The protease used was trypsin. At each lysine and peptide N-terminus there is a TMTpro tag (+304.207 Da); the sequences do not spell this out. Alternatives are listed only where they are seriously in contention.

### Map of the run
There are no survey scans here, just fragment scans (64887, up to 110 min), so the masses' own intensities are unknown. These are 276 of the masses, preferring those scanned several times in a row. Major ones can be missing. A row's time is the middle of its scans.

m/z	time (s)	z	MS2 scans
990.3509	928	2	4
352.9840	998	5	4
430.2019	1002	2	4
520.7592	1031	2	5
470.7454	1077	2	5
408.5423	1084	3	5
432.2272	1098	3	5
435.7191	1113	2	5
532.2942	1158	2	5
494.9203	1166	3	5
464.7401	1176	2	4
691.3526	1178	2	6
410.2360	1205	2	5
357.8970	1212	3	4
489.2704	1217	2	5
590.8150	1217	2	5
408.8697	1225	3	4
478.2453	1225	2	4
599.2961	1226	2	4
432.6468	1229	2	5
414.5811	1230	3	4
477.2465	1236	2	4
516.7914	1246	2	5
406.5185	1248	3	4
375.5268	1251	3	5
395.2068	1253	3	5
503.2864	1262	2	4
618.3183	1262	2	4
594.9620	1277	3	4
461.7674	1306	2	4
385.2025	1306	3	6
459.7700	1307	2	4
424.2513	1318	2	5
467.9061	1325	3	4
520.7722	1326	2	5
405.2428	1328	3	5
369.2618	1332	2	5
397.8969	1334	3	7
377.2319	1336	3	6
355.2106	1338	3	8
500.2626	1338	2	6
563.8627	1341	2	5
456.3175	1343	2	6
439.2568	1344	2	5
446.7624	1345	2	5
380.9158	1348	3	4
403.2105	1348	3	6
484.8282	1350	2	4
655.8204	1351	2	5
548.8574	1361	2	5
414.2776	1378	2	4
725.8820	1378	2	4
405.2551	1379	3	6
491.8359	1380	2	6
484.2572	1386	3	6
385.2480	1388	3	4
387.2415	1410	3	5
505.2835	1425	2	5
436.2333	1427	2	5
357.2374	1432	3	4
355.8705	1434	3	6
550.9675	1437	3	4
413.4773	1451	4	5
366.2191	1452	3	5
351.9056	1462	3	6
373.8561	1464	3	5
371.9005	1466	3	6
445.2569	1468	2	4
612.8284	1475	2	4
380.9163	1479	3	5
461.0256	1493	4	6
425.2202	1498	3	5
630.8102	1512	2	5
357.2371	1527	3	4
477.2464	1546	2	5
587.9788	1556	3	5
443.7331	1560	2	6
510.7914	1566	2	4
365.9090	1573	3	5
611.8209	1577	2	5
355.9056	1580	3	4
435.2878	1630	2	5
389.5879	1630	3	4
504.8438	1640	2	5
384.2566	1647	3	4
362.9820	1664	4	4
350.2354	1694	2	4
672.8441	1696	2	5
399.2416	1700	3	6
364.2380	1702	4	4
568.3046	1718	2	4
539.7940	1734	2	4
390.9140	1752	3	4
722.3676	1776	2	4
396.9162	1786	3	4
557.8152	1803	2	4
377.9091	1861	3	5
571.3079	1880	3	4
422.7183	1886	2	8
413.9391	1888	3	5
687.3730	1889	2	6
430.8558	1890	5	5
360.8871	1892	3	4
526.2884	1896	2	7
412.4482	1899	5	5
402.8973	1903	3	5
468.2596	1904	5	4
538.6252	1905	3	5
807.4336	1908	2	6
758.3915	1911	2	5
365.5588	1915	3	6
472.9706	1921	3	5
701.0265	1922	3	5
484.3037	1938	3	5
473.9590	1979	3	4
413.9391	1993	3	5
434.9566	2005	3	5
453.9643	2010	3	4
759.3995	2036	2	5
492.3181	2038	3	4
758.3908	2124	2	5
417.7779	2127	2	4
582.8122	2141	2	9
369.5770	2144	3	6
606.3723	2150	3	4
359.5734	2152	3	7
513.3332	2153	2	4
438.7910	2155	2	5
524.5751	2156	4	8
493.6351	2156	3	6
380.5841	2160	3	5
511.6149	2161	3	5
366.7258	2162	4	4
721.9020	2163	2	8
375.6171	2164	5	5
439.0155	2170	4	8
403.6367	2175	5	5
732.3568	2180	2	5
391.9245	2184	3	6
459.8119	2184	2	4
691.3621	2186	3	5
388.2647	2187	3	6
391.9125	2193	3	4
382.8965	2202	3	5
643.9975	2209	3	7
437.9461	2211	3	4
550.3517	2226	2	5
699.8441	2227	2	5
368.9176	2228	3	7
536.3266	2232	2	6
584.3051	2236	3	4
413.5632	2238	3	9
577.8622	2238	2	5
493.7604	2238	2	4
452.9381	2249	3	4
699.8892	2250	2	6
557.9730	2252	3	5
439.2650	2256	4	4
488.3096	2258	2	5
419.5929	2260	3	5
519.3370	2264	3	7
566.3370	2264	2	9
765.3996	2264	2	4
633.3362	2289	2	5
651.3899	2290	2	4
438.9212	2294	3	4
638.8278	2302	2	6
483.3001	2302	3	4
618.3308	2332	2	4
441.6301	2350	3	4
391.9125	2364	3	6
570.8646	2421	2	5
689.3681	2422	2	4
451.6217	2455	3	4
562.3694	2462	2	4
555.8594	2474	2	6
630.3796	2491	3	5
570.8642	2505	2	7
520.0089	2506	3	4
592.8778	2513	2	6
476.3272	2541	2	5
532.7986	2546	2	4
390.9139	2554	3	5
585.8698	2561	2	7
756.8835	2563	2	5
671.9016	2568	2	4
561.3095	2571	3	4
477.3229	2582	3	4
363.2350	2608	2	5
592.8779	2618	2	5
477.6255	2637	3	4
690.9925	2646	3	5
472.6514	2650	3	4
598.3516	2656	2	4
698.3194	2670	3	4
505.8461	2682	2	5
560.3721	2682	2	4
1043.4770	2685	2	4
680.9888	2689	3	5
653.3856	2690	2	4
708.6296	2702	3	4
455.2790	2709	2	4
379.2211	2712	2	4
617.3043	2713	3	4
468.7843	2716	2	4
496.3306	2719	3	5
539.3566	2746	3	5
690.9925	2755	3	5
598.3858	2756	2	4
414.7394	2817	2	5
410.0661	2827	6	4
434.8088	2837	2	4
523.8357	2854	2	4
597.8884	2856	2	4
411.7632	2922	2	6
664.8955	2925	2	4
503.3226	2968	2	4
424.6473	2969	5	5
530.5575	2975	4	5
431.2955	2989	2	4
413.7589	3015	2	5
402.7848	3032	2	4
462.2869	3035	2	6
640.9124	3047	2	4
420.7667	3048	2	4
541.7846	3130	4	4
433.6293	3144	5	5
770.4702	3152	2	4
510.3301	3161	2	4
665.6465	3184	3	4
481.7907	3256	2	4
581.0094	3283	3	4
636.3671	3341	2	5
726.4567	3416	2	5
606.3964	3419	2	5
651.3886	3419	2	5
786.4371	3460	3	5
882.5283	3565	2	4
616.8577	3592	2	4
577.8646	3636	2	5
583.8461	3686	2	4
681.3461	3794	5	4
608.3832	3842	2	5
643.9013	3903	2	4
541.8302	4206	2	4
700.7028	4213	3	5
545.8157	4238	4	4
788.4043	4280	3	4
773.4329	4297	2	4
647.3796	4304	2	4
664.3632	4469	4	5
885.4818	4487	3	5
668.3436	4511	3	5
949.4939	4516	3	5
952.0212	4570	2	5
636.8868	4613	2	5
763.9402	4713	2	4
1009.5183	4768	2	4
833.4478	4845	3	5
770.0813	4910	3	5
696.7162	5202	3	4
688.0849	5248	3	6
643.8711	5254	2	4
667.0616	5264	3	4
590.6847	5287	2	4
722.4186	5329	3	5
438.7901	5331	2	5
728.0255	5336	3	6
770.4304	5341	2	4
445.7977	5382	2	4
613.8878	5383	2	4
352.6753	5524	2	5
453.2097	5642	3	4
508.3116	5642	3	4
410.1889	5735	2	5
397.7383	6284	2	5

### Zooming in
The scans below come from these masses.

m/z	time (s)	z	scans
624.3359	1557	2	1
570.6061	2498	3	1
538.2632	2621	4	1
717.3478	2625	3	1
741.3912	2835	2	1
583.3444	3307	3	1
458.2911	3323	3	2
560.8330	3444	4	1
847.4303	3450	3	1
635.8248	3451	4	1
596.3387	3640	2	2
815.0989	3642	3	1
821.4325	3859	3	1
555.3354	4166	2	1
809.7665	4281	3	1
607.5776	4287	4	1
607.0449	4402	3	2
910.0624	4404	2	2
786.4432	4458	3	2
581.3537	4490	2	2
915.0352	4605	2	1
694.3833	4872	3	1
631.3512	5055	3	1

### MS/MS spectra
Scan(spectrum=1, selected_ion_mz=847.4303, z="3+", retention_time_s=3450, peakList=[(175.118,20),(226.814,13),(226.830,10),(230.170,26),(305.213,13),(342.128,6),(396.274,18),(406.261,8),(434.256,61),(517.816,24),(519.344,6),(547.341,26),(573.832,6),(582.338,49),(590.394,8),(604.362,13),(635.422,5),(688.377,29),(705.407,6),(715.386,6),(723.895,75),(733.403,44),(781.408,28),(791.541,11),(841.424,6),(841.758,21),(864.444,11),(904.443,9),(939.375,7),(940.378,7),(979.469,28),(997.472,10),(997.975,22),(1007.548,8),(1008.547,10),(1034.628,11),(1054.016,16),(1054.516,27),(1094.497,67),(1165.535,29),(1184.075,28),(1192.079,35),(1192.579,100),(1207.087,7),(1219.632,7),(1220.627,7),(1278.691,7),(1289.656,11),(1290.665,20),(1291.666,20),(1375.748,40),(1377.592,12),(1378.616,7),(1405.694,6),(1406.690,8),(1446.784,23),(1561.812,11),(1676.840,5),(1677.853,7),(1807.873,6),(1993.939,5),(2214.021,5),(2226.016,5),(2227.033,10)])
Call: ELGEMDDAPDENEALKR
Certainty: confident, 99%
Could also be: nothing close
Ions assigned: 175.118 (y1), 791.541 (y4), 396.274 (y4(2+)), 1034.628 (y6), 517.816 (y6(2+)), 582.338 (y7(2+)), 1278.691 (y8), 1375.748 (y9), 688.377 (y9(2+)), 1446.784 (y10), 723.895 (y10(2+)), 1561.812 (y11), 781.408 (y11(2+)), 1676.840 (y12), 1807.873 (y13), 904.443 (y13(2+)), 1993.939 (y15), 997.472 (y15(2+)), 1054.016 (y16(2+)), 434.256 (b1), 547.341 (b2), 604.362 (b3), 733.403 (b4), 864.444 (b5), 979.469 (b6), 1094.497 (b7), 1165.535 (b8), 590.394 (y2-NH3), 715.386 (b4-H2O), 406.261 (a1), 519.344 (a2), 705.407 (a4), 841.424 (p-H2O(3+)), 841.758 (p-NH3(3+)), 342.128 (int. PDE), 305.213 (intact tag), 997.975 (y15(2+) 13C), 1054.516 (y16(2+) 13C), 1677.853 (y12 13C)

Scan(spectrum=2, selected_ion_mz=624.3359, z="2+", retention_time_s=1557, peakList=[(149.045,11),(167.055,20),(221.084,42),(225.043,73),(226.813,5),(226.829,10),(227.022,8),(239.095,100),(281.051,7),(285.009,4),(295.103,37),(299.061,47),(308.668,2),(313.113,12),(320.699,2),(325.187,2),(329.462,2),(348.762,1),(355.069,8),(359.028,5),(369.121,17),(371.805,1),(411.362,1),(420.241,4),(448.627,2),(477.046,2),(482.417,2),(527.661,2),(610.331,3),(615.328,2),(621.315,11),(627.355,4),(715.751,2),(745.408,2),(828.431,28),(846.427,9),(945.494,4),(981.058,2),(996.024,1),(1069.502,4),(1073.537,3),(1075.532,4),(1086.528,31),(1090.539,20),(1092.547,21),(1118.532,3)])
Call: DGGSPQVQR
Certainty: probable, 90%
Could also be: nothing close
Ions assigned: 627.355 (y5), 828.431 (y8), 420.241 (b1), 621.315 (b4), 846.427 (b6), 945.494 (b7), 610.331 (y5-NH3), 615.328 (p-H2O(2+))

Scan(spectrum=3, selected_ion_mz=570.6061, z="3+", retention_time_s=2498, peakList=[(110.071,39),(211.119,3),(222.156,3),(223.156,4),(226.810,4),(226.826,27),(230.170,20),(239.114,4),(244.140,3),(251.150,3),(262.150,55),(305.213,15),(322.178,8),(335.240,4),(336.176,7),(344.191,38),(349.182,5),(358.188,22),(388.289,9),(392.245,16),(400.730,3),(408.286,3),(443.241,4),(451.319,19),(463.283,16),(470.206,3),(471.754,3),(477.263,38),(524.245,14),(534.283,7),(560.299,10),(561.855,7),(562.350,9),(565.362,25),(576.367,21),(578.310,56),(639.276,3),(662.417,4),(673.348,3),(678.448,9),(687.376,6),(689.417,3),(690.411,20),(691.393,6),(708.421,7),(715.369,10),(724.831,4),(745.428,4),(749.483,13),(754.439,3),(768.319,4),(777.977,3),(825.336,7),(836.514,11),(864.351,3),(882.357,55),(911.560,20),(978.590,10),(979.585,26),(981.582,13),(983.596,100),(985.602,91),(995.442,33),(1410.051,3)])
Call: GDTHLGGEDFDSR
Certainty: confident, 99%
Could also be: nothing close
Ions assigned: 262.150 (y2), 524.245 (y4), 639.276 (y5), 768.319 (y6), 825.336 (y7), 882.357 (y8), 995.442 (y9), 477.263 (b2), 578.310 (b3), 715.369 (b4), 358.188 (b4(2+)), 443.241 (b6(2+)), 471.754 (b7(2+)), 724.831 (b11(2+)), 244.140 (y2-H2O), 864.351 (y8-H2O), 560.299 (b3-H2O), 349.182 (b4-H2O(2+)), 687.376 (a4), 110.071 (H immonium), 305.213 (intact tag)

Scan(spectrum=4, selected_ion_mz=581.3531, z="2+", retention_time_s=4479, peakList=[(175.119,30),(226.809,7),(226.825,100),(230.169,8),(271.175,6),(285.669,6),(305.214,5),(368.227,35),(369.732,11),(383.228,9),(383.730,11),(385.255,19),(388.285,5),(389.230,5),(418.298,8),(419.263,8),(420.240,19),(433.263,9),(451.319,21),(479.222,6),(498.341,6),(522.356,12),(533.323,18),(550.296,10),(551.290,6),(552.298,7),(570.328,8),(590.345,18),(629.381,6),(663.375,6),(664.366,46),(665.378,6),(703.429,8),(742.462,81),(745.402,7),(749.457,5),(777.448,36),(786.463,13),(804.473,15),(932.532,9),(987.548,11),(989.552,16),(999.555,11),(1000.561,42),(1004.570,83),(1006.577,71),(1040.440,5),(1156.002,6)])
Call: DIMLPLR
Certainty: probable, 90%
Could also be: DLMIPLR [unlikely, 5%]
Mass alone cannot separate the I and L versions.
Ions assigned for the first candidate: 175.119 (y1), 385.255 (y3), 498.341 (y4), 629.381 (y5), 742.462 (y6), 420.240 (b1), 533.323 (b2), 664.366 (b3), 777.448 (b4), 271.175 (y2-NH3), 368.227 (y3-NH3), 749.457 (a4), 305.214 (intact tag)

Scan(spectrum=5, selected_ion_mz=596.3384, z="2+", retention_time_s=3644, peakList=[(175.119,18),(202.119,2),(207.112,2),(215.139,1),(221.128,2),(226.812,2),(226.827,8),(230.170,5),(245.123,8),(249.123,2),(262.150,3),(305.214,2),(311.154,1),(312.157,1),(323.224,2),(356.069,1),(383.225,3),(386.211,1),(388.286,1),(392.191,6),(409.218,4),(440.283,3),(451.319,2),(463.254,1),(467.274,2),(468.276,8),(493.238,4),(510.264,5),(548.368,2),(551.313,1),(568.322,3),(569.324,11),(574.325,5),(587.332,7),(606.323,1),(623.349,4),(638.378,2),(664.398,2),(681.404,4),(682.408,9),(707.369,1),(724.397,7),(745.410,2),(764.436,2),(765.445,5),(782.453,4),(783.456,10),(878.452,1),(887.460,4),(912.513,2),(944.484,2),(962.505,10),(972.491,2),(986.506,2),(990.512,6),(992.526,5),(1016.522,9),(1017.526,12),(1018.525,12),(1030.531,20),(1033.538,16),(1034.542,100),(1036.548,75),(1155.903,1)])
Call: YTITFSR
Certainty: confident, 99%
Could also be: nothing close
Ions assigned: 175.119 (y1), 262.150 (y2), 409.218 (y3), 510.264 (y4), 623.349 (y5), 724.397 (y6), 468.276 (b1), 569.324 (b2), 682.408 (b3), 783.456 (b4), 245.123 (y2-NH3), 392.191 (y3-NH3), 493.238 (y4-NH3), 606.323 (y5-NH3), 707.369 (y6-NH3), 551.313 (b2-H2O), 664.398 (b3-H2O), 765.445 (b4-H2O), 912.513 (b5-H2O), 440.283 (a1), 587.332 (p-H2O(2+)), 463.254 (int. TITF), 305.214 (intact tag)

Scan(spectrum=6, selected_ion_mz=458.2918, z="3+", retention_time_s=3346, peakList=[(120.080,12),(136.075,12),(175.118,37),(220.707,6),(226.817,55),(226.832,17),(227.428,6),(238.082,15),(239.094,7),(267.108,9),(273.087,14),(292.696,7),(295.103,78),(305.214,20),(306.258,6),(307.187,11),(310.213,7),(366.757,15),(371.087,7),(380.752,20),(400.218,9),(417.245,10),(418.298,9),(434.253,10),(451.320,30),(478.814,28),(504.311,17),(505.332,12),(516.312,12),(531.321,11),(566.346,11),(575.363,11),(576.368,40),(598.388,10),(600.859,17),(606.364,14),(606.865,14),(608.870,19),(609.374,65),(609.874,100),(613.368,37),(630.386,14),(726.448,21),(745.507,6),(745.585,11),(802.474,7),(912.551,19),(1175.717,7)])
Call: RSVLPVIER
Certainty: confident, 99%
Could also be: nothing close
Ions assigned: 175.118 (y1), 417.245 (y3), 516.312 (y4), 613.368 (y5), 307.187 (y5(2+)), 726.448 (y6), 912.551 (y8), 380.752 (b4(2+)), 478.814 (b6(2+)), 400.218 (y3-NH3), 531.321 (b2-NH3), 630.386 (b3-NH3), 310.213 (int. VLP), 305.214 (intact tag)

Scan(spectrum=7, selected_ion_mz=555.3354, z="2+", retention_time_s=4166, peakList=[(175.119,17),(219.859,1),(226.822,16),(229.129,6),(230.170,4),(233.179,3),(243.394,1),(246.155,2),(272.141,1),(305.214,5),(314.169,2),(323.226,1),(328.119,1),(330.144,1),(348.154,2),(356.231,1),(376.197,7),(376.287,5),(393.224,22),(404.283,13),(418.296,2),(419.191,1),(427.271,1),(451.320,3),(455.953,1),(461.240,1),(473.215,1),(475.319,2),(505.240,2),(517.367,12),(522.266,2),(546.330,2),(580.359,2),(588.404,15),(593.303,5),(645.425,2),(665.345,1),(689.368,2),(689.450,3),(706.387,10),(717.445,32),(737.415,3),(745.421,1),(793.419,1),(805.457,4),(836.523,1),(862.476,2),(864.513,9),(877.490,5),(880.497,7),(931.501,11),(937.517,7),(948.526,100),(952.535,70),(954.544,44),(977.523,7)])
Call: VLAEFAR
Certainty: confident, 99%
Could also be: nothing close
Ions assigned: 175.119 (y1), 246.155 (y2), 393.224 (y3), 522.266 (y4), 593.303 (y5), 706.387 (y6), 404.283 (b1), 517.367 (b2), 588.404 (b3), 717.445 (b4), 864.513 (b5), 229.129 (y2-NH3), 376.197 (y3-NH3), 505.240 (y4-NH3), 376.287 (a1), 689.450 (a4), 836.523 (a5), 546.330 (p-H2O(2+)), 314.169 (int. LAE), 330.144 (int. AEF-H2O), 348.154 (int. AEF), 419.191 (int. AEFA), 461.240 (int. LAEF), 305.214 (intact tag)

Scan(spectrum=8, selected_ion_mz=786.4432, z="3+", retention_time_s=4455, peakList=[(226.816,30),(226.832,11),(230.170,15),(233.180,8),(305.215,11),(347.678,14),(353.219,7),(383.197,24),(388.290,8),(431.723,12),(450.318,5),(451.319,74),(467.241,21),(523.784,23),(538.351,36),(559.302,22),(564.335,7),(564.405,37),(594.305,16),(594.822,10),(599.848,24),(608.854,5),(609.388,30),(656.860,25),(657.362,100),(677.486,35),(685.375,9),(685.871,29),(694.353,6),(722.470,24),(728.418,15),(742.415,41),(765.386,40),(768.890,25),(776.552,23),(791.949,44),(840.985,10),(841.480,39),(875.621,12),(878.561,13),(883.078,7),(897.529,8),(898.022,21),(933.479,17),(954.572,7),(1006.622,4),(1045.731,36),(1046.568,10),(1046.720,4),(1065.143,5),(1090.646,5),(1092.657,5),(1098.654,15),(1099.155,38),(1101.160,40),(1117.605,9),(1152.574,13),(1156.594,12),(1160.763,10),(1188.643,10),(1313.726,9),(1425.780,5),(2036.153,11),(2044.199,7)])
Call: AGM(ox)NAPAIAAYQGVLASK
Certainty: confident, 99%
Could also be: nothing close
Ions assigned: 451.319 (y1), 538.351 (y2), 609.388 (y3), 722.470 (y4), 878.561 (y6), 1006.622 (y7), 694.353 (b4), 765.386 (b5), 933.479 (b7), 1046.568 (b8), 1117.605 (b9), 1188.643 (b10), 353.219 (int. APAI), 305.215 (intact tag)

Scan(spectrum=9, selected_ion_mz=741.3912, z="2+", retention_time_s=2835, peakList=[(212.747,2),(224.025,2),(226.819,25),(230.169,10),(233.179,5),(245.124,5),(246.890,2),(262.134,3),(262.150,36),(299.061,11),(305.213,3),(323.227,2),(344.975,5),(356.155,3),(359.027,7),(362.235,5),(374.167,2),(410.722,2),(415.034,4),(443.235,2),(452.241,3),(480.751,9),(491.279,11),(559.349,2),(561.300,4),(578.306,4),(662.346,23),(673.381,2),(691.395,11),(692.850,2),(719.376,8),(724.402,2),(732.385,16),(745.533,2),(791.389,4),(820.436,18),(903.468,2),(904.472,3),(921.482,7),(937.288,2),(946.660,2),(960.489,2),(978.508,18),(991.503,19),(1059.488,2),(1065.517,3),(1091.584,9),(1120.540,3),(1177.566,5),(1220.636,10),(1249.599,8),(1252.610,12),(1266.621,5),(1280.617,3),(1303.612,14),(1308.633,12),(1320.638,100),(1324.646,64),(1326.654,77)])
Call: GESLETGIESR
Certainty: confident, 99%
Could also be: nothing close
Ions assigned: 262.150 (y2), 561.300 (y5), 662.346 (y6), 791.389 (y7), 904.472 (y8), 991.503 (y9), 1120.540 (y10), 362.235 (b1), 491.279 (b2), 578.306 (b3), 691.395 (b4), 820.436 (b5), 921.482 (b6), 978.508 (b7), 1091.584 (b8), 1220.636 (b9), 245.124 (y2-NH3), 374.167 (y3-NH3), 673.381 (b4-H2O), 903.468 (b6-H2O), 960.489 (b7-H2O), 732.385 (p-H2O(2+)), 305.213 (intact tag)

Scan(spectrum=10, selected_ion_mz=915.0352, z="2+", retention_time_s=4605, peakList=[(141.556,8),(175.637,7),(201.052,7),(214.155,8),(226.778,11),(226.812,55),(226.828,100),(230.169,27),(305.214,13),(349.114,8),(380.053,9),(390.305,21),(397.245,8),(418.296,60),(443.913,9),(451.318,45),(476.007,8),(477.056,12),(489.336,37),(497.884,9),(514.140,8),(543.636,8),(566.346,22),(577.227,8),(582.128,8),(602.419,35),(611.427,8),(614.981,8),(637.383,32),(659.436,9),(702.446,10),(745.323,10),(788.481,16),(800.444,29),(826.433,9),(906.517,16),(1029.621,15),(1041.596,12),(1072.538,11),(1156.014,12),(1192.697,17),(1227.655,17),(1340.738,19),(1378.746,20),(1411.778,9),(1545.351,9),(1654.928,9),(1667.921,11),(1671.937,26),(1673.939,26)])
Call: LALGEQLYADK
Certainty: confident, 99%
Could also be: nothing close
Ions assigned: 451.318 (y1), 566.346 (y2), 637.383 (y3), 800.444 (y4), 1041.596 (y6), 1227.655 (y8), 1340.738 (y9), 1411.778 (y10), 418.296 (b1), 489.336 (b2), 602.419 (b3), 659.436 (b4), 788.481 (b5), 1029.621 (b7), 1192.697 (b8), 1378.746 (b10), 390.305 (a1), 906.517 (p-NH3(2+)), 305.214 (intact tag)

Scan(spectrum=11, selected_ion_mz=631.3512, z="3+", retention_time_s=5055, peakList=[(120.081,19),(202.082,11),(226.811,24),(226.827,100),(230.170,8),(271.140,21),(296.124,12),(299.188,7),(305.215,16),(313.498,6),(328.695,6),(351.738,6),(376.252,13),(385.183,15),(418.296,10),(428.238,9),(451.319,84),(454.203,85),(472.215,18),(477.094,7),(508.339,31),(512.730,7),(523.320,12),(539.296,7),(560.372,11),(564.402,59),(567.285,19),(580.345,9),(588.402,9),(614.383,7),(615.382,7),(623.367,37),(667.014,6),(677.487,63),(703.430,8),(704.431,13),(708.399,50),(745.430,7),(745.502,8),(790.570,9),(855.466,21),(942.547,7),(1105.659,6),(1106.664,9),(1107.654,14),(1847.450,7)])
Call: unassigned

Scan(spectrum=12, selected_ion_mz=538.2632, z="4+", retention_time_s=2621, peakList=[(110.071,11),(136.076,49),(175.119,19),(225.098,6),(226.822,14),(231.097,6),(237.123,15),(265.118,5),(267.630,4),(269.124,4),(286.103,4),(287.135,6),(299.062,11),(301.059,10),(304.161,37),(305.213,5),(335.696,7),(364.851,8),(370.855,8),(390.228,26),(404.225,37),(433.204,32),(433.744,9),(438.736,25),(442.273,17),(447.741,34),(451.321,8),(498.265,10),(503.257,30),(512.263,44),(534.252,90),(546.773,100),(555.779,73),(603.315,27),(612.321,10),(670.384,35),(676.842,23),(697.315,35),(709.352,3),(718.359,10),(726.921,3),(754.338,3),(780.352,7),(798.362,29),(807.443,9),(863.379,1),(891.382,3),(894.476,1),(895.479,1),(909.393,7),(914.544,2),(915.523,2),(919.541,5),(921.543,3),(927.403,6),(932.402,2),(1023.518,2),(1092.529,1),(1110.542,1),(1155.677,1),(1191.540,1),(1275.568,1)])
Call: HLDHSESLETYTEER
Certainty: confident, 99%
Could also be: nothing close
Ions assigned: 175.119 (y1), 304.161 (y2), 433.204 (y3), 534.252 (y4), 267.630 (y4(2+)), 697.315 (y5), 798.362 (y6), 927.403 (y7), 442.273 (b1), 670.384 (b3), 335.696 (b3(2+)), 807.443 (b4), 404.225 (b4(2+)), 894.476 (b5), 447.741 (b5(2+)), 1023.518 (b6), 512.263 (b6(2+)), 1110.542 (b7), 555.779 (b7(2+)), 370.855 (b7(3+)), 612.321 (b8(2+)), 676.842 (b9(2+)), 287.135 (y2-NH3), 780.352 (y6-H2O), 909.393 (y7-H2O), 438.736 (b5-H2O(2+)), 503.257 (b6-H2O(2+)), 1092.529 (b7-H2O), 546.773 (b7-H2O(2+)), 603.315 (b8-H2O(2+)), 718.359 (b10-H2O(2+)), 225.098 (int. HS), 231.097 (int. ET), 237.123 (int. TY-CO), 265.118 (int. TY), 110.071 (H immonium), 136.076 (Y immonium), 305.213 (intact tag), 895.479 (b5 13C)

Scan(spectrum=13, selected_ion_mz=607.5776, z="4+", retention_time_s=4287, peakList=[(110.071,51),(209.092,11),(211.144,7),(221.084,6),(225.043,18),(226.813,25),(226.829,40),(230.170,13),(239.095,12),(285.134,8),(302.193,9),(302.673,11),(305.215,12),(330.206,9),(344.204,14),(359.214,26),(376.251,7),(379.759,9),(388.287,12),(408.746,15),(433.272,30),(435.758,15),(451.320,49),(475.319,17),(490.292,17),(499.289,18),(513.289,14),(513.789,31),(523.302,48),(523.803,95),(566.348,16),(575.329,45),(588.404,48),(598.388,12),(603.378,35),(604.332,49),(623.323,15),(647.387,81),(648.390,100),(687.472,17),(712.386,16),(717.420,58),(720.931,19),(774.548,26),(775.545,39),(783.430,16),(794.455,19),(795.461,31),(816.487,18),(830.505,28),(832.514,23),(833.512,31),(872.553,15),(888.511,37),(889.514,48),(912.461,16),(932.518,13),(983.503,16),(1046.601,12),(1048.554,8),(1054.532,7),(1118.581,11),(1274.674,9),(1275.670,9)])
Call: NANLVVVMGGNAAEAHPVGFR
Certainty: confident, 98%
Could also be: nothing close
Ions assigned: 575.329 (y5), 712.386 (y6), 783.430 (y7), 912.461 (y8), 983.503 (y9), 1054.532 (y10), 490.292 (b2), 604.332 (b3), 717.420 (b4), 816.487 (b5), 1118.581 (b20-NH3(2+)), 110.071 (H immonium), 305.215 (intact tag)
Probable second peptide in the scan: QIGVADHFPLYVR/3 at m/z 607.01, with 603.378 (b3), 647.387 (y5), 794.455 (y6), 888.511 (b6)

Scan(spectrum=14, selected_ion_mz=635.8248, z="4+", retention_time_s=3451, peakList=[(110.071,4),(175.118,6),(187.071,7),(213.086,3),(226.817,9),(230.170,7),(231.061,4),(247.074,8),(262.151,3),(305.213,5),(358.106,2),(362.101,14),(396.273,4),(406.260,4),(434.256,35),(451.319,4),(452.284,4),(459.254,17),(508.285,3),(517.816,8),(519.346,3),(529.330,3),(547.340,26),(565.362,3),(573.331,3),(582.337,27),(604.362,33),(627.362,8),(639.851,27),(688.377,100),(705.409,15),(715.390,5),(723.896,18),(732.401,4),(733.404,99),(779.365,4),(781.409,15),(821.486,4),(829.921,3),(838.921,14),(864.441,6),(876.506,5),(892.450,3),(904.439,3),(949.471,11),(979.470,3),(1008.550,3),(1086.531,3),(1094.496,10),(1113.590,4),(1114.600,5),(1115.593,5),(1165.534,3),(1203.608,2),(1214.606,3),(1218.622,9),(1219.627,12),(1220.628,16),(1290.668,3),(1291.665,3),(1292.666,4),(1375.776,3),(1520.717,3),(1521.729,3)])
The same neutral mass as scan 1, in a different charge state and at about the same time. Shared peaks include that scan's y1, y4(2+), y6(2+), y7(2+), y9(2+), y10(2+), y11(2+) and y13(2+).
Call: ELGEMDDAPDENEALKR
Certainty: confident, 99%
Could also be: nothing close
Ions assigned: 175.118 (y1), 396.273 (y4(2+)), 517.816 (y6(2+)), 582.337 (y7(2+)), 639.851 (y8(2+)), 688.377 (y9(2+)), 459.254 (y9(3+)), 723.896 (y10(2+)), 781.409 (y11(2+)), 838.921 (y12(2+)), 904.439 (y13(2+)), 434.256 (b1), 547.340 (b2), 604.362 (b3), 733.404 (b4), 864.441 (b5), 979.470 (b6), 1094.496 (b7), 1165.534 (b8), 452.284 (y5-NH3(2+)), 573.331 (y7-H2O(2+)), 829.921 (y12-H2O(2+)), 529.330 (b2-H2O), 715.390 (b4-H2O), 406.260 (a1), 519.346 (a2), 705.409 (a4), 187.071 (int. GE), 213.086 (int. PD), 231.061 (int. DD), 247.074 (int. MD), 362.101 (int. MDD), 305.213 (intact tag)
Probable second peptide in the scan: FLQQHGITPNYER/3 at m/z 636.34, with 565.362 (b2), 779.365 (y6), 821.486 (b4), 892.450 (y7), 949.471 (y8), 1086.531 (y9)

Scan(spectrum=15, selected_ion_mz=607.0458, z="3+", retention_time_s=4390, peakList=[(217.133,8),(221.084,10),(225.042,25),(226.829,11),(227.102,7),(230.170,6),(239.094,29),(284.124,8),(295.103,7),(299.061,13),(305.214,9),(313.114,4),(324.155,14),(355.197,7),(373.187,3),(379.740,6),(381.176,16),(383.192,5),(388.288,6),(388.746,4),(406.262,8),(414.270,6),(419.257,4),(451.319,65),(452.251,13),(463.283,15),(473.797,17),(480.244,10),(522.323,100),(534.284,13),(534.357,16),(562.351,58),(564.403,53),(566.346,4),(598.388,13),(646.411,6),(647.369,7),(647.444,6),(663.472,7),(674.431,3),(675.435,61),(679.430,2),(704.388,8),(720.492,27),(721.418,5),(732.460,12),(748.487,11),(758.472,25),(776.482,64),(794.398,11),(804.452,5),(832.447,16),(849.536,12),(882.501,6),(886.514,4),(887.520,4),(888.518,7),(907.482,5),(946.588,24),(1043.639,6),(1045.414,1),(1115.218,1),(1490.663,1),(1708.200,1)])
Call: TGVLTPPEGVLK
Certainty: confident, 99%
Could also be: nothing close
Ions assigned: 451.319 (y1), 564.403 (y2), 663.472 (y3), 720.492 (y4), 849.536 (y5), 946.588 (y6), 473.797 (y6(2+)), 1043.639 (y7), 522.323 (y7(2+)), 406.262 (b1), 463.283 (b2), 562.351 (b3), 675.435 (b4), 776.482 (b5), 758.472 (b5-H2O), 534.357 (a3), 647.444 (a4), 748.487 (a5), 227.102 (int. PE), 284.124 (int. PEG), 324.155 (int. PPE), 381.176 (int. PPEG), 383.192 (int. PEGV), 480.244 (int. PPEGV), 305.214 (intact tag)

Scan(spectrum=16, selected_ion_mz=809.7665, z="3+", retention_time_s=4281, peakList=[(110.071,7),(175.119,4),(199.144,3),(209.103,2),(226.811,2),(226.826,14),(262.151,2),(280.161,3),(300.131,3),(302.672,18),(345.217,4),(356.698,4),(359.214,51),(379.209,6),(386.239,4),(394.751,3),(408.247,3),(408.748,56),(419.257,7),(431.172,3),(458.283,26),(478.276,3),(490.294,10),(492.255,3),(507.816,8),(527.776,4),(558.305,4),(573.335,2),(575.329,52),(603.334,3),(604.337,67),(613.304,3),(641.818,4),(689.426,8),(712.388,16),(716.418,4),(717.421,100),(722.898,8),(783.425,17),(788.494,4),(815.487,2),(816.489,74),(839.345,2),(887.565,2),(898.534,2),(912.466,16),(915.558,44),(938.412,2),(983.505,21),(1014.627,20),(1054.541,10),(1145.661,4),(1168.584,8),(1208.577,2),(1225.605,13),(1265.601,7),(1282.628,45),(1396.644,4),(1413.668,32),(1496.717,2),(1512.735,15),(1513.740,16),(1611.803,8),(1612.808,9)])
Same neutral mass as scan 13, in a different charge state and at about the same time. Shared peaks include that scan's b4, b5, y5, y6, y7, y8, y9 and y10.
Call: NANLVVVMGGNAAEAHPVGFR
Certainty: confident, 99%
Could also be: nothing close
Ions assigned: 175.119 (y1), 379.209 (y3), 478.276 (y4), 575.329 (y5), 712.388 (y6), 356.698 (y6(2+)), 783.425 (y7), 912.466 (y8), 983.505 (y9), 492.255 (y9(2+)), 1054.541 (y10), 527.776 (y10(2+)), 1168.584 (y11), 1225.605 (y12), 613.304 (y12(2+)), 1282.628 (y13), 641.818 (y13(2+)), 1413.668 (y14), 1512.735 (y15), 1611.803 (y16), 419.257 (b1), 490.294 (b2), 604.337 (b3), 717.421 (b4), 816.489 (b5), 915.558 (b6), 1014.627 (b7), 1145.661 (b8), 558.305 (y5-NH3), 1208.577 (y12-NH3), 1265.601 (y13-NH3), 1396.644 (y14-NH3), 898.534 (b6-NH3), 689.426 (a4), 788.494 (a5), 887.565 (a6), 199.144 (int. VV), 209.103 (int. AH), 300.131 (int. GGNA), 110.071 (H immonium), 1513.740 (y15 13C), 1612.808 (y16 13C)

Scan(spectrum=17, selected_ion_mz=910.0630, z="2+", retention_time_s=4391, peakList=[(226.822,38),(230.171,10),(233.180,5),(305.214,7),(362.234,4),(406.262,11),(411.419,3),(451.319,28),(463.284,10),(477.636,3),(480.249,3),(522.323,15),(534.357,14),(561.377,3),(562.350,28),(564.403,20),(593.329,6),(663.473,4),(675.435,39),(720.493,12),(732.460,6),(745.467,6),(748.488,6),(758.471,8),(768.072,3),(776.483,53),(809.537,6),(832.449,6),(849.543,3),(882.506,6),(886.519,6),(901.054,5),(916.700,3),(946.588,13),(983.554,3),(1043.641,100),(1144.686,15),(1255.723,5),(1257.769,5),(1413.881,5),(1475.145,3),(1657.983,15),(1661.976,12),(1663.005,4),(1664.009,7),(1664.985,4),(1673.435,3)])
The same neutral mass as scan 15, at another charge and at about the same time. The peaks in common include that scan's y1, y2, y3, y4, y5, y6, y7 and y7(2+).
Call: TGVLTPPEGVLK
Certainty: confident, 99%
Could also be: nothing close
Ions assigned: 451.319 (y1), 564.403 (y2), 663.473 (y3), 720.493 (y4), 849.543 (y5), 946.588 (y6), 1043.641 (y7), 522.323 (y7(2+)), 1144.686 (y8), 1257.769 (y9), 406.262 (b1), 463.284 (b2), 562.350 (b3), 675.435 (b4), 776.483 (b5), 1255.723 (b10), 758.471 (b5-H2O), 534.357 (a3), 748.488 (a5), 901.054 (p-H2O(2+)), 593.329 (int. PPEGVL), 305.214 (intact tag)

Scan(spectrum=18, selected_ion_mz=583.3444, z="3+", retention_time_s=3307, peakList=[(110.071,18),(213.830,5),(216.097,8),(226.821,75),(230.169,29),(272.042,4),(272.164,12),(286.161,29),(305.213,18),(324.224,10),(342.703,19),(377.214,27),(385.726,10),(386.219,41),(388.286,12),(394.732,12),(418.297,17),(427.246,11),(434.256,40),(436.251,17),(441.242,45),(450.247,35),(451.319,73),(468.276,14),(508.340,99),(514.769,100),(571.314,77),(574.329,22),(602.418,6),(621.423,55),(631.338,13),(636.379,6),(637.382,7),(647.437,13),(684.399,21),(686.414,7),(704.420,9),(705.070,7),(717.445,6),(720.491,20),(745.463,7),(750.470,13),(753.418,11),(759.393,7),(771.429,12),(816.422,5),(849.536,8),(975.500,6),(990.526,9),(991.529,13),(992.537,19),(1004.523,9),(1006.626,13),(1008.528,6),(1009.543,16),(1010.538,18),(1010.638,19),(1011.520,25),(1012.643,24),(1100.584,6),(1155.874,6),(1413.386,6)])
Call: EHLSQEVLGK
Certainty: confident, 99%
Could also be: nothing close
Ions assigned: 451.319 (y1), 508.340 (y2), 621.423 (y3), 720.491 (y4), 849.536 (y5), 434.256 (b1), 571.314 (b2), 286.161 (b2(2+)), 684.399 (b3), 342.703 (b3(2+)), 771.429 (b4), 386.219 (b4(2+)), 450.247 (b5(2+)), 514.769 (b6(2+)), 753.418 (b4-H2O), 377.214 (b4-H2O(2+)), 441.242 (b5-H2O(2+)), 216.097 (int. SQ), 110.071 (H immonium), 305.213 (intact tag)

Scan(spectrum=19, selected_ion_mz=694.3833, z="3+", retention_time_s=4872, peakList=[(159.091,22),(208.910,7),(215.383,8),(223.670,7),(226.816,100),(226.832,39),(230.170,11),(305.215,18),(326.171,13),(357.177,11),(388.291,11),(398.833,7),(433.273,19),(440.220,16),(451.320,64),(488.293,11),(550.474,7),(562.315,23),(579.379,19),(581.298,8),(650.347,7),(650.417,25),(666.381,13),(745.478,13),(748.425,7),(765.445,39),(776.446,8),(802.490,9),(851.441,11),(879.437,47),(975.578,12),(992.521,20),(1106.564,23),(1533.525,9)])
Call: QEMWINPLDAQK
Certainty: confident, 99%
Could also be: nothing close
Ions assigned: 451.320 (y1), 579.379 (y2), 650.417 (y3), 765.445 (y4), 975.578 (y6), 488.293 (y6(2+)), 433.273 (b1), 562.315 (b2), 879.437 (b4), 992.521 (b5), 1106.564 (b6), 851.441 (a4), 326.171 (int. PLD), 159.091 (W immonium), 305.215 (intact tag)

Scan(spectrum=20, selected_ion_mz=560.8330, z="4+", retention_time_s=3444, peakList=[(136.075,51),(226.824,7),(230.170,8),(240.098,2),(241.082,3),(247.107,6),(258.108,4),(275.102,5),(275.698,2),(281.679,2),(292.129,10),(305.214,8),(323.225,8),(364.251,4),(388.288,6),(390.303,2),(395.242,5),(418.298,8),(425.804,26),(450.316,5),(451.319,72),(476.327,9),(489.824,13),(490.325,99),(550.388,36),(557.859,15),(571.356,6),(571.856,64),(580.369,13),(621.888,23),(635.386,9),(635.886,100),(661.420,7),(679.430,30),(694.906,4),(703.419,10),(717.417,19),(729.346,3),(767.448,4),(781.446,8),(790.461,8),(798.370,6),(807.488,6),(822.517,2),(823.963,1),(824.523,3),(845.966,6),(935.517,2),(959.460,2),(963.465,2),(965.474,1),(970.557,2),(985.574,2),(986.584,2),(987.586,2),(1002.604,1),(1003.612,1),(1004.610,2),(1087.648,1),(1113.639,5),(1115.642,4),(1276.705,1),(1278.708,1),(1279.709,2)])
Call: LKEYQYQEVK
Certainty: confident, 99%
Could also be: nothing close
Ions assigned: 451.319 (y1), 550.388 (y2), 275.698 (y2(2+)), 679.430 (y3), 807.488 (y4), 970.557 (y5), 418.298 (b1), 425.804 (b2(2+)), 490.325 (b3(2+)), 571.856 (b4(2+)), 635.886 (b5(2+)), 717.417 (b6(2+)), 781.446 (b7(2+)), 845.966 (b8(2+)), 661.420 (y3-H2O), 790.461 (y4-NH3), 395.242 (y4-H2O(2+)), 390.303 (a1), 240.098 (int. QE-H2O), 258.108 (int. QE), 292.129 (int. YQ), 136.075 (Y immonium), 305.214 (intact tag)

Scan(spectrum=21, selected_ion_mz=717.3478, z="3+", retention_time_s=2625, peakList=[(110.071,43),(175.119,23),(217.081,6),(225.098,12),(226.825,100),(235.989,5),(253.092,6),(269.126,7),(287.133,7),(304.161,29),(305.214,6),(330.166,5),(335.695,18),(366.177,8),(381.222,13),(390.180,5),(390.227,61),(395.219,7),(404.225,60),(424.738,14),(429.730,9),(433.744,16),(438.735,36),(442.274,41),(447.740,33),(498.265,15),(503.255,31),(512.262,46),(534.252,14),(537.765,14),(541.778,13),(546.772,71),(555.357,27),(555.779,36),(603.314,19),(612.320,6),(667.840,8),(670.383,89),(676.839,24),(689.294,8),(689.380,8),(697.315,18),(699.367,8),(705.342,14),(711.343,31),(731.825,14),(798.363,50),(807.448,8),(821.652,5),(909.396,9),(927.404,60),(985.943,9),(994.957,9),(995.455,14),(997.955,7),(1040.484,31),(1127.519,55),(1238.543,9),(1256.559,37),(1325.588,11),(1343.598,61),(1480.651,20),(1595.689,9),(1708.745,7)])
The same neutral mass as scan 12, at another charge and at about the same time. The peaks in common include that scan's b8(2+), b9(2+), y1, y2, y4, y5, y6 and y7.
Call: HLDHSESLETYTEER
Certainty: confident, 99%
Could also be: nothing close
Ions assigned: 175.119 (y1), 304.161 (y2), 534.252 (y4), 697.315 (y5), 798.363 (y6), 927.404 (y7), 1040.484 (y8), 1127.519 (y9), 1256.559 (y10), 1343.598 (y11), 1480.651 (y12), 1595.689 (y13), 442.274 (b1), 555.357 (b2), 670.383 (b3), 335.695 (b3(2+)), 807.448 (b4), 404.225 (b4(2+)), 447.740 (b5(2+)), 512.262 (b6(2+)), 555.779 (b7(2+)), 612.320 (b8(2+)), 676.839 (b9(2+)), 287.133 (y2-NH3), 909.396 (y7-H2O), 1238.543 (y10-H2O), 1325.588 (y11-H2O), 731.825 (y12-H2O(2+)), 395.219 (b4-H2O(2+)), 438.735 (b5-H2O(2+)), 503.255 (b6-H2O(2+)), 546.772 (b7-H2O(2+)), 603.314 (b8-H2O(2+)), 667.840 (b9-H2O(2+)), 711.343 (p-H2O(3+)), 217.081 (int. SE), 225.098 (int. HS), 253.092 (int. DH), 330.166 (int. ESL), 366.177 (int. LDH), 110.071 (H immonium), 305.214 (intact tag)

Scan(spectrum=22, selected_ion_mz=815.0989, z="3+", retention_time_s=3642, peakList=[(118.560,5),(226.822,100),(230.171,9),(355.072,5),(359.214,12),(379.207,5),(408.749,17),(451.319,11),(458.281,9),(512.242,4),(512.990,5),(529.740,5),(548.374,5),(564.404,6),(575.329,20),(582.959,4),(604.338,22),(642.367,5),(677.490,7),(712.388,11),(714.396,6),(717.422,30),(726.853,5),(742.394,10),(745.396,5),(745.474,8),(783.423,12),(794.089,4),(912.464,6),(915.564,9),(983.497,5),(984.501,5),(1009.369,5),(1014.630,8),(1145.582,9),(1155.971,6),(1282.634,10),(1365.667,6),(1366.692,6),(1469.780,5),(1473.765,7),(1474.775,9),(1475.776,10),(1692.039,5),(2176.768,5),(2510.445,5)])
Compared with scan 13, the neutral mass is about 15.99 Da heavier. Shared peaks include that scan's b3, b4, y5, y6, y7, y8 and y9.
Call: NANLVVVM(ox)GGNAAEAHPVGFR
Certainty: confident, 99%
Could also be: nothing close
Ions assigned: 379.207 (y3), 575.329 (y5), 712.388 (y6), 783.423 (y7), 912.464 (y8), 983.497 (y9), 1282.634 (y13), 604.338 (b3), 717.422 (b4), 915.564 (b6), 1014.630 (b7), 1365.667 (y14-CH4SO), 984.501 (y9 13C)

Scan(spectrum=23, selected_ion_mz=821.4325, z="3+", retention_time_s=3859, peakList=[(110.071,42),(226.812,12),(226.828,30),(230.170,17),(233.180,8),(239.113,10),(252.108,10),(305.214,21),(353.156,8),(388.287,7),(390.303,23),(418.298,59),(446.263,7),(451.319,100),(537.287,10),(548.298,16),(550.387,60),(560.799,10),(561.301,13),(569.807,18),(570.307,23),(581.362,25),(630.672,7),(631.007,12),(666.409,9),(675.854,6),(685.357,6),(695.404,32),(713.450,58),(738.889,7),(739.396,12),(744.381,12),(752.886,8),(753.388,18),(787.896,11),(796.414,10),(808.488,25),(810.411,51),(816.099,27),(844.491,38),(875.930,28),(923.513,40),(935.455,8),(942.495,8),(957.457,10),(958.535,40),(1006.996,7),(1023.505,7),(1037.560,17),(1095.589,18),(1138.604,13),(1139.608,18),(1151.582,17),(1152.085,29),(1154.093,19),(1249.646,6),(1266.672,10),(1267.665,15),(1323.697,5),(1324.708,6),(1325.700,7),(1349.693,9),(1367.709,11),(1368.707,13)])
Call: IYNLDNTQTHNMYVK
Certainty: probable, 90%
Could also be: nothing close
Ions assigned: 451.319 (y1), 550.387 (y2), 713.450 (y3), 844.491 (y4), 958.535 (y5), 1095.589 (y6), 548.298 (y6(2+)), 1324.708 (y8), 418.298 (b1), 581.362 (b2), 695.404 (b3), 808.488 (b4), 923.513 (b5), 1037.560 (b6), 1138.604 (b7), 1266.672 (b8), 1367.709 (b9), 752.886 (b10(2+)), 1249.646 (b8-NH3), 1349.693 (b9-H2O), 744.381 (b10-NH3(2+)), 390.303 (a1), 239.113 (int. TH), 252.108 (int. HN), 353.156 (int. THN), 110.071 (H immonium), 305.214 (intact tag), 1139.608 (b7 13C), 1267.665 (b8 13C), 1325.700 (y8 13C), 1368.707 (b9 13C)

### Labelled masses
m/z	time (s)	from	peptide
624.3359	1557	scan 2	DGGSPQVQR
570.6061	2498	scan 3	GDTHLGGEDFDSR
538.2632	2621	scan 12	HLDHSESLETYTEER
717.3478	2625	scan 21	HLDHSESLETYTEER
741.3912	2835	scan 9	GESLETGIESR
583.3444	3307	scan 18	EHLSQEVLGK
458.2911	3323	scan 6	RSVLPVIER
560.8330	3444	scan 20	LKEYQYQEVK
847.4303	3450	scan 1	ELGEMDDAPDENEALKR
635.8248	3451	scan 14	ELGEMDDAPDENEALKR
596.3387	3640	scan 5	YTITFSR
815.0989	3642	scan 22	NANLVVVM(ox)GGNAAEAHPVGFR
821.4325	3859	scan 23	IYNLDNTQTHNMYVK
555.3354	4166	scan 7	VLAEFAR
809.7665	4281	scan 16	NANLVVVMGGNAAEAHPVGFR
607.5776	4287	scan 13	NANLVVVMGGNAAEAHPVGFR
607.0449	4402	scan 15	TGVLTPPEGVLK
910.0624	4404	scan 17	TGVLTPPEGVLK
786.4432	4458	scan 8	AGM(ox)NAPAIAAYQGVLASK
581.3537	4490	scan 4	DIMLPLR
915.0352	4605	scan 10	LALGEQLYADK
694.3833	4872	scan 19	QEMWINPLDAQK
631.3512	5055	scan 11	unassigned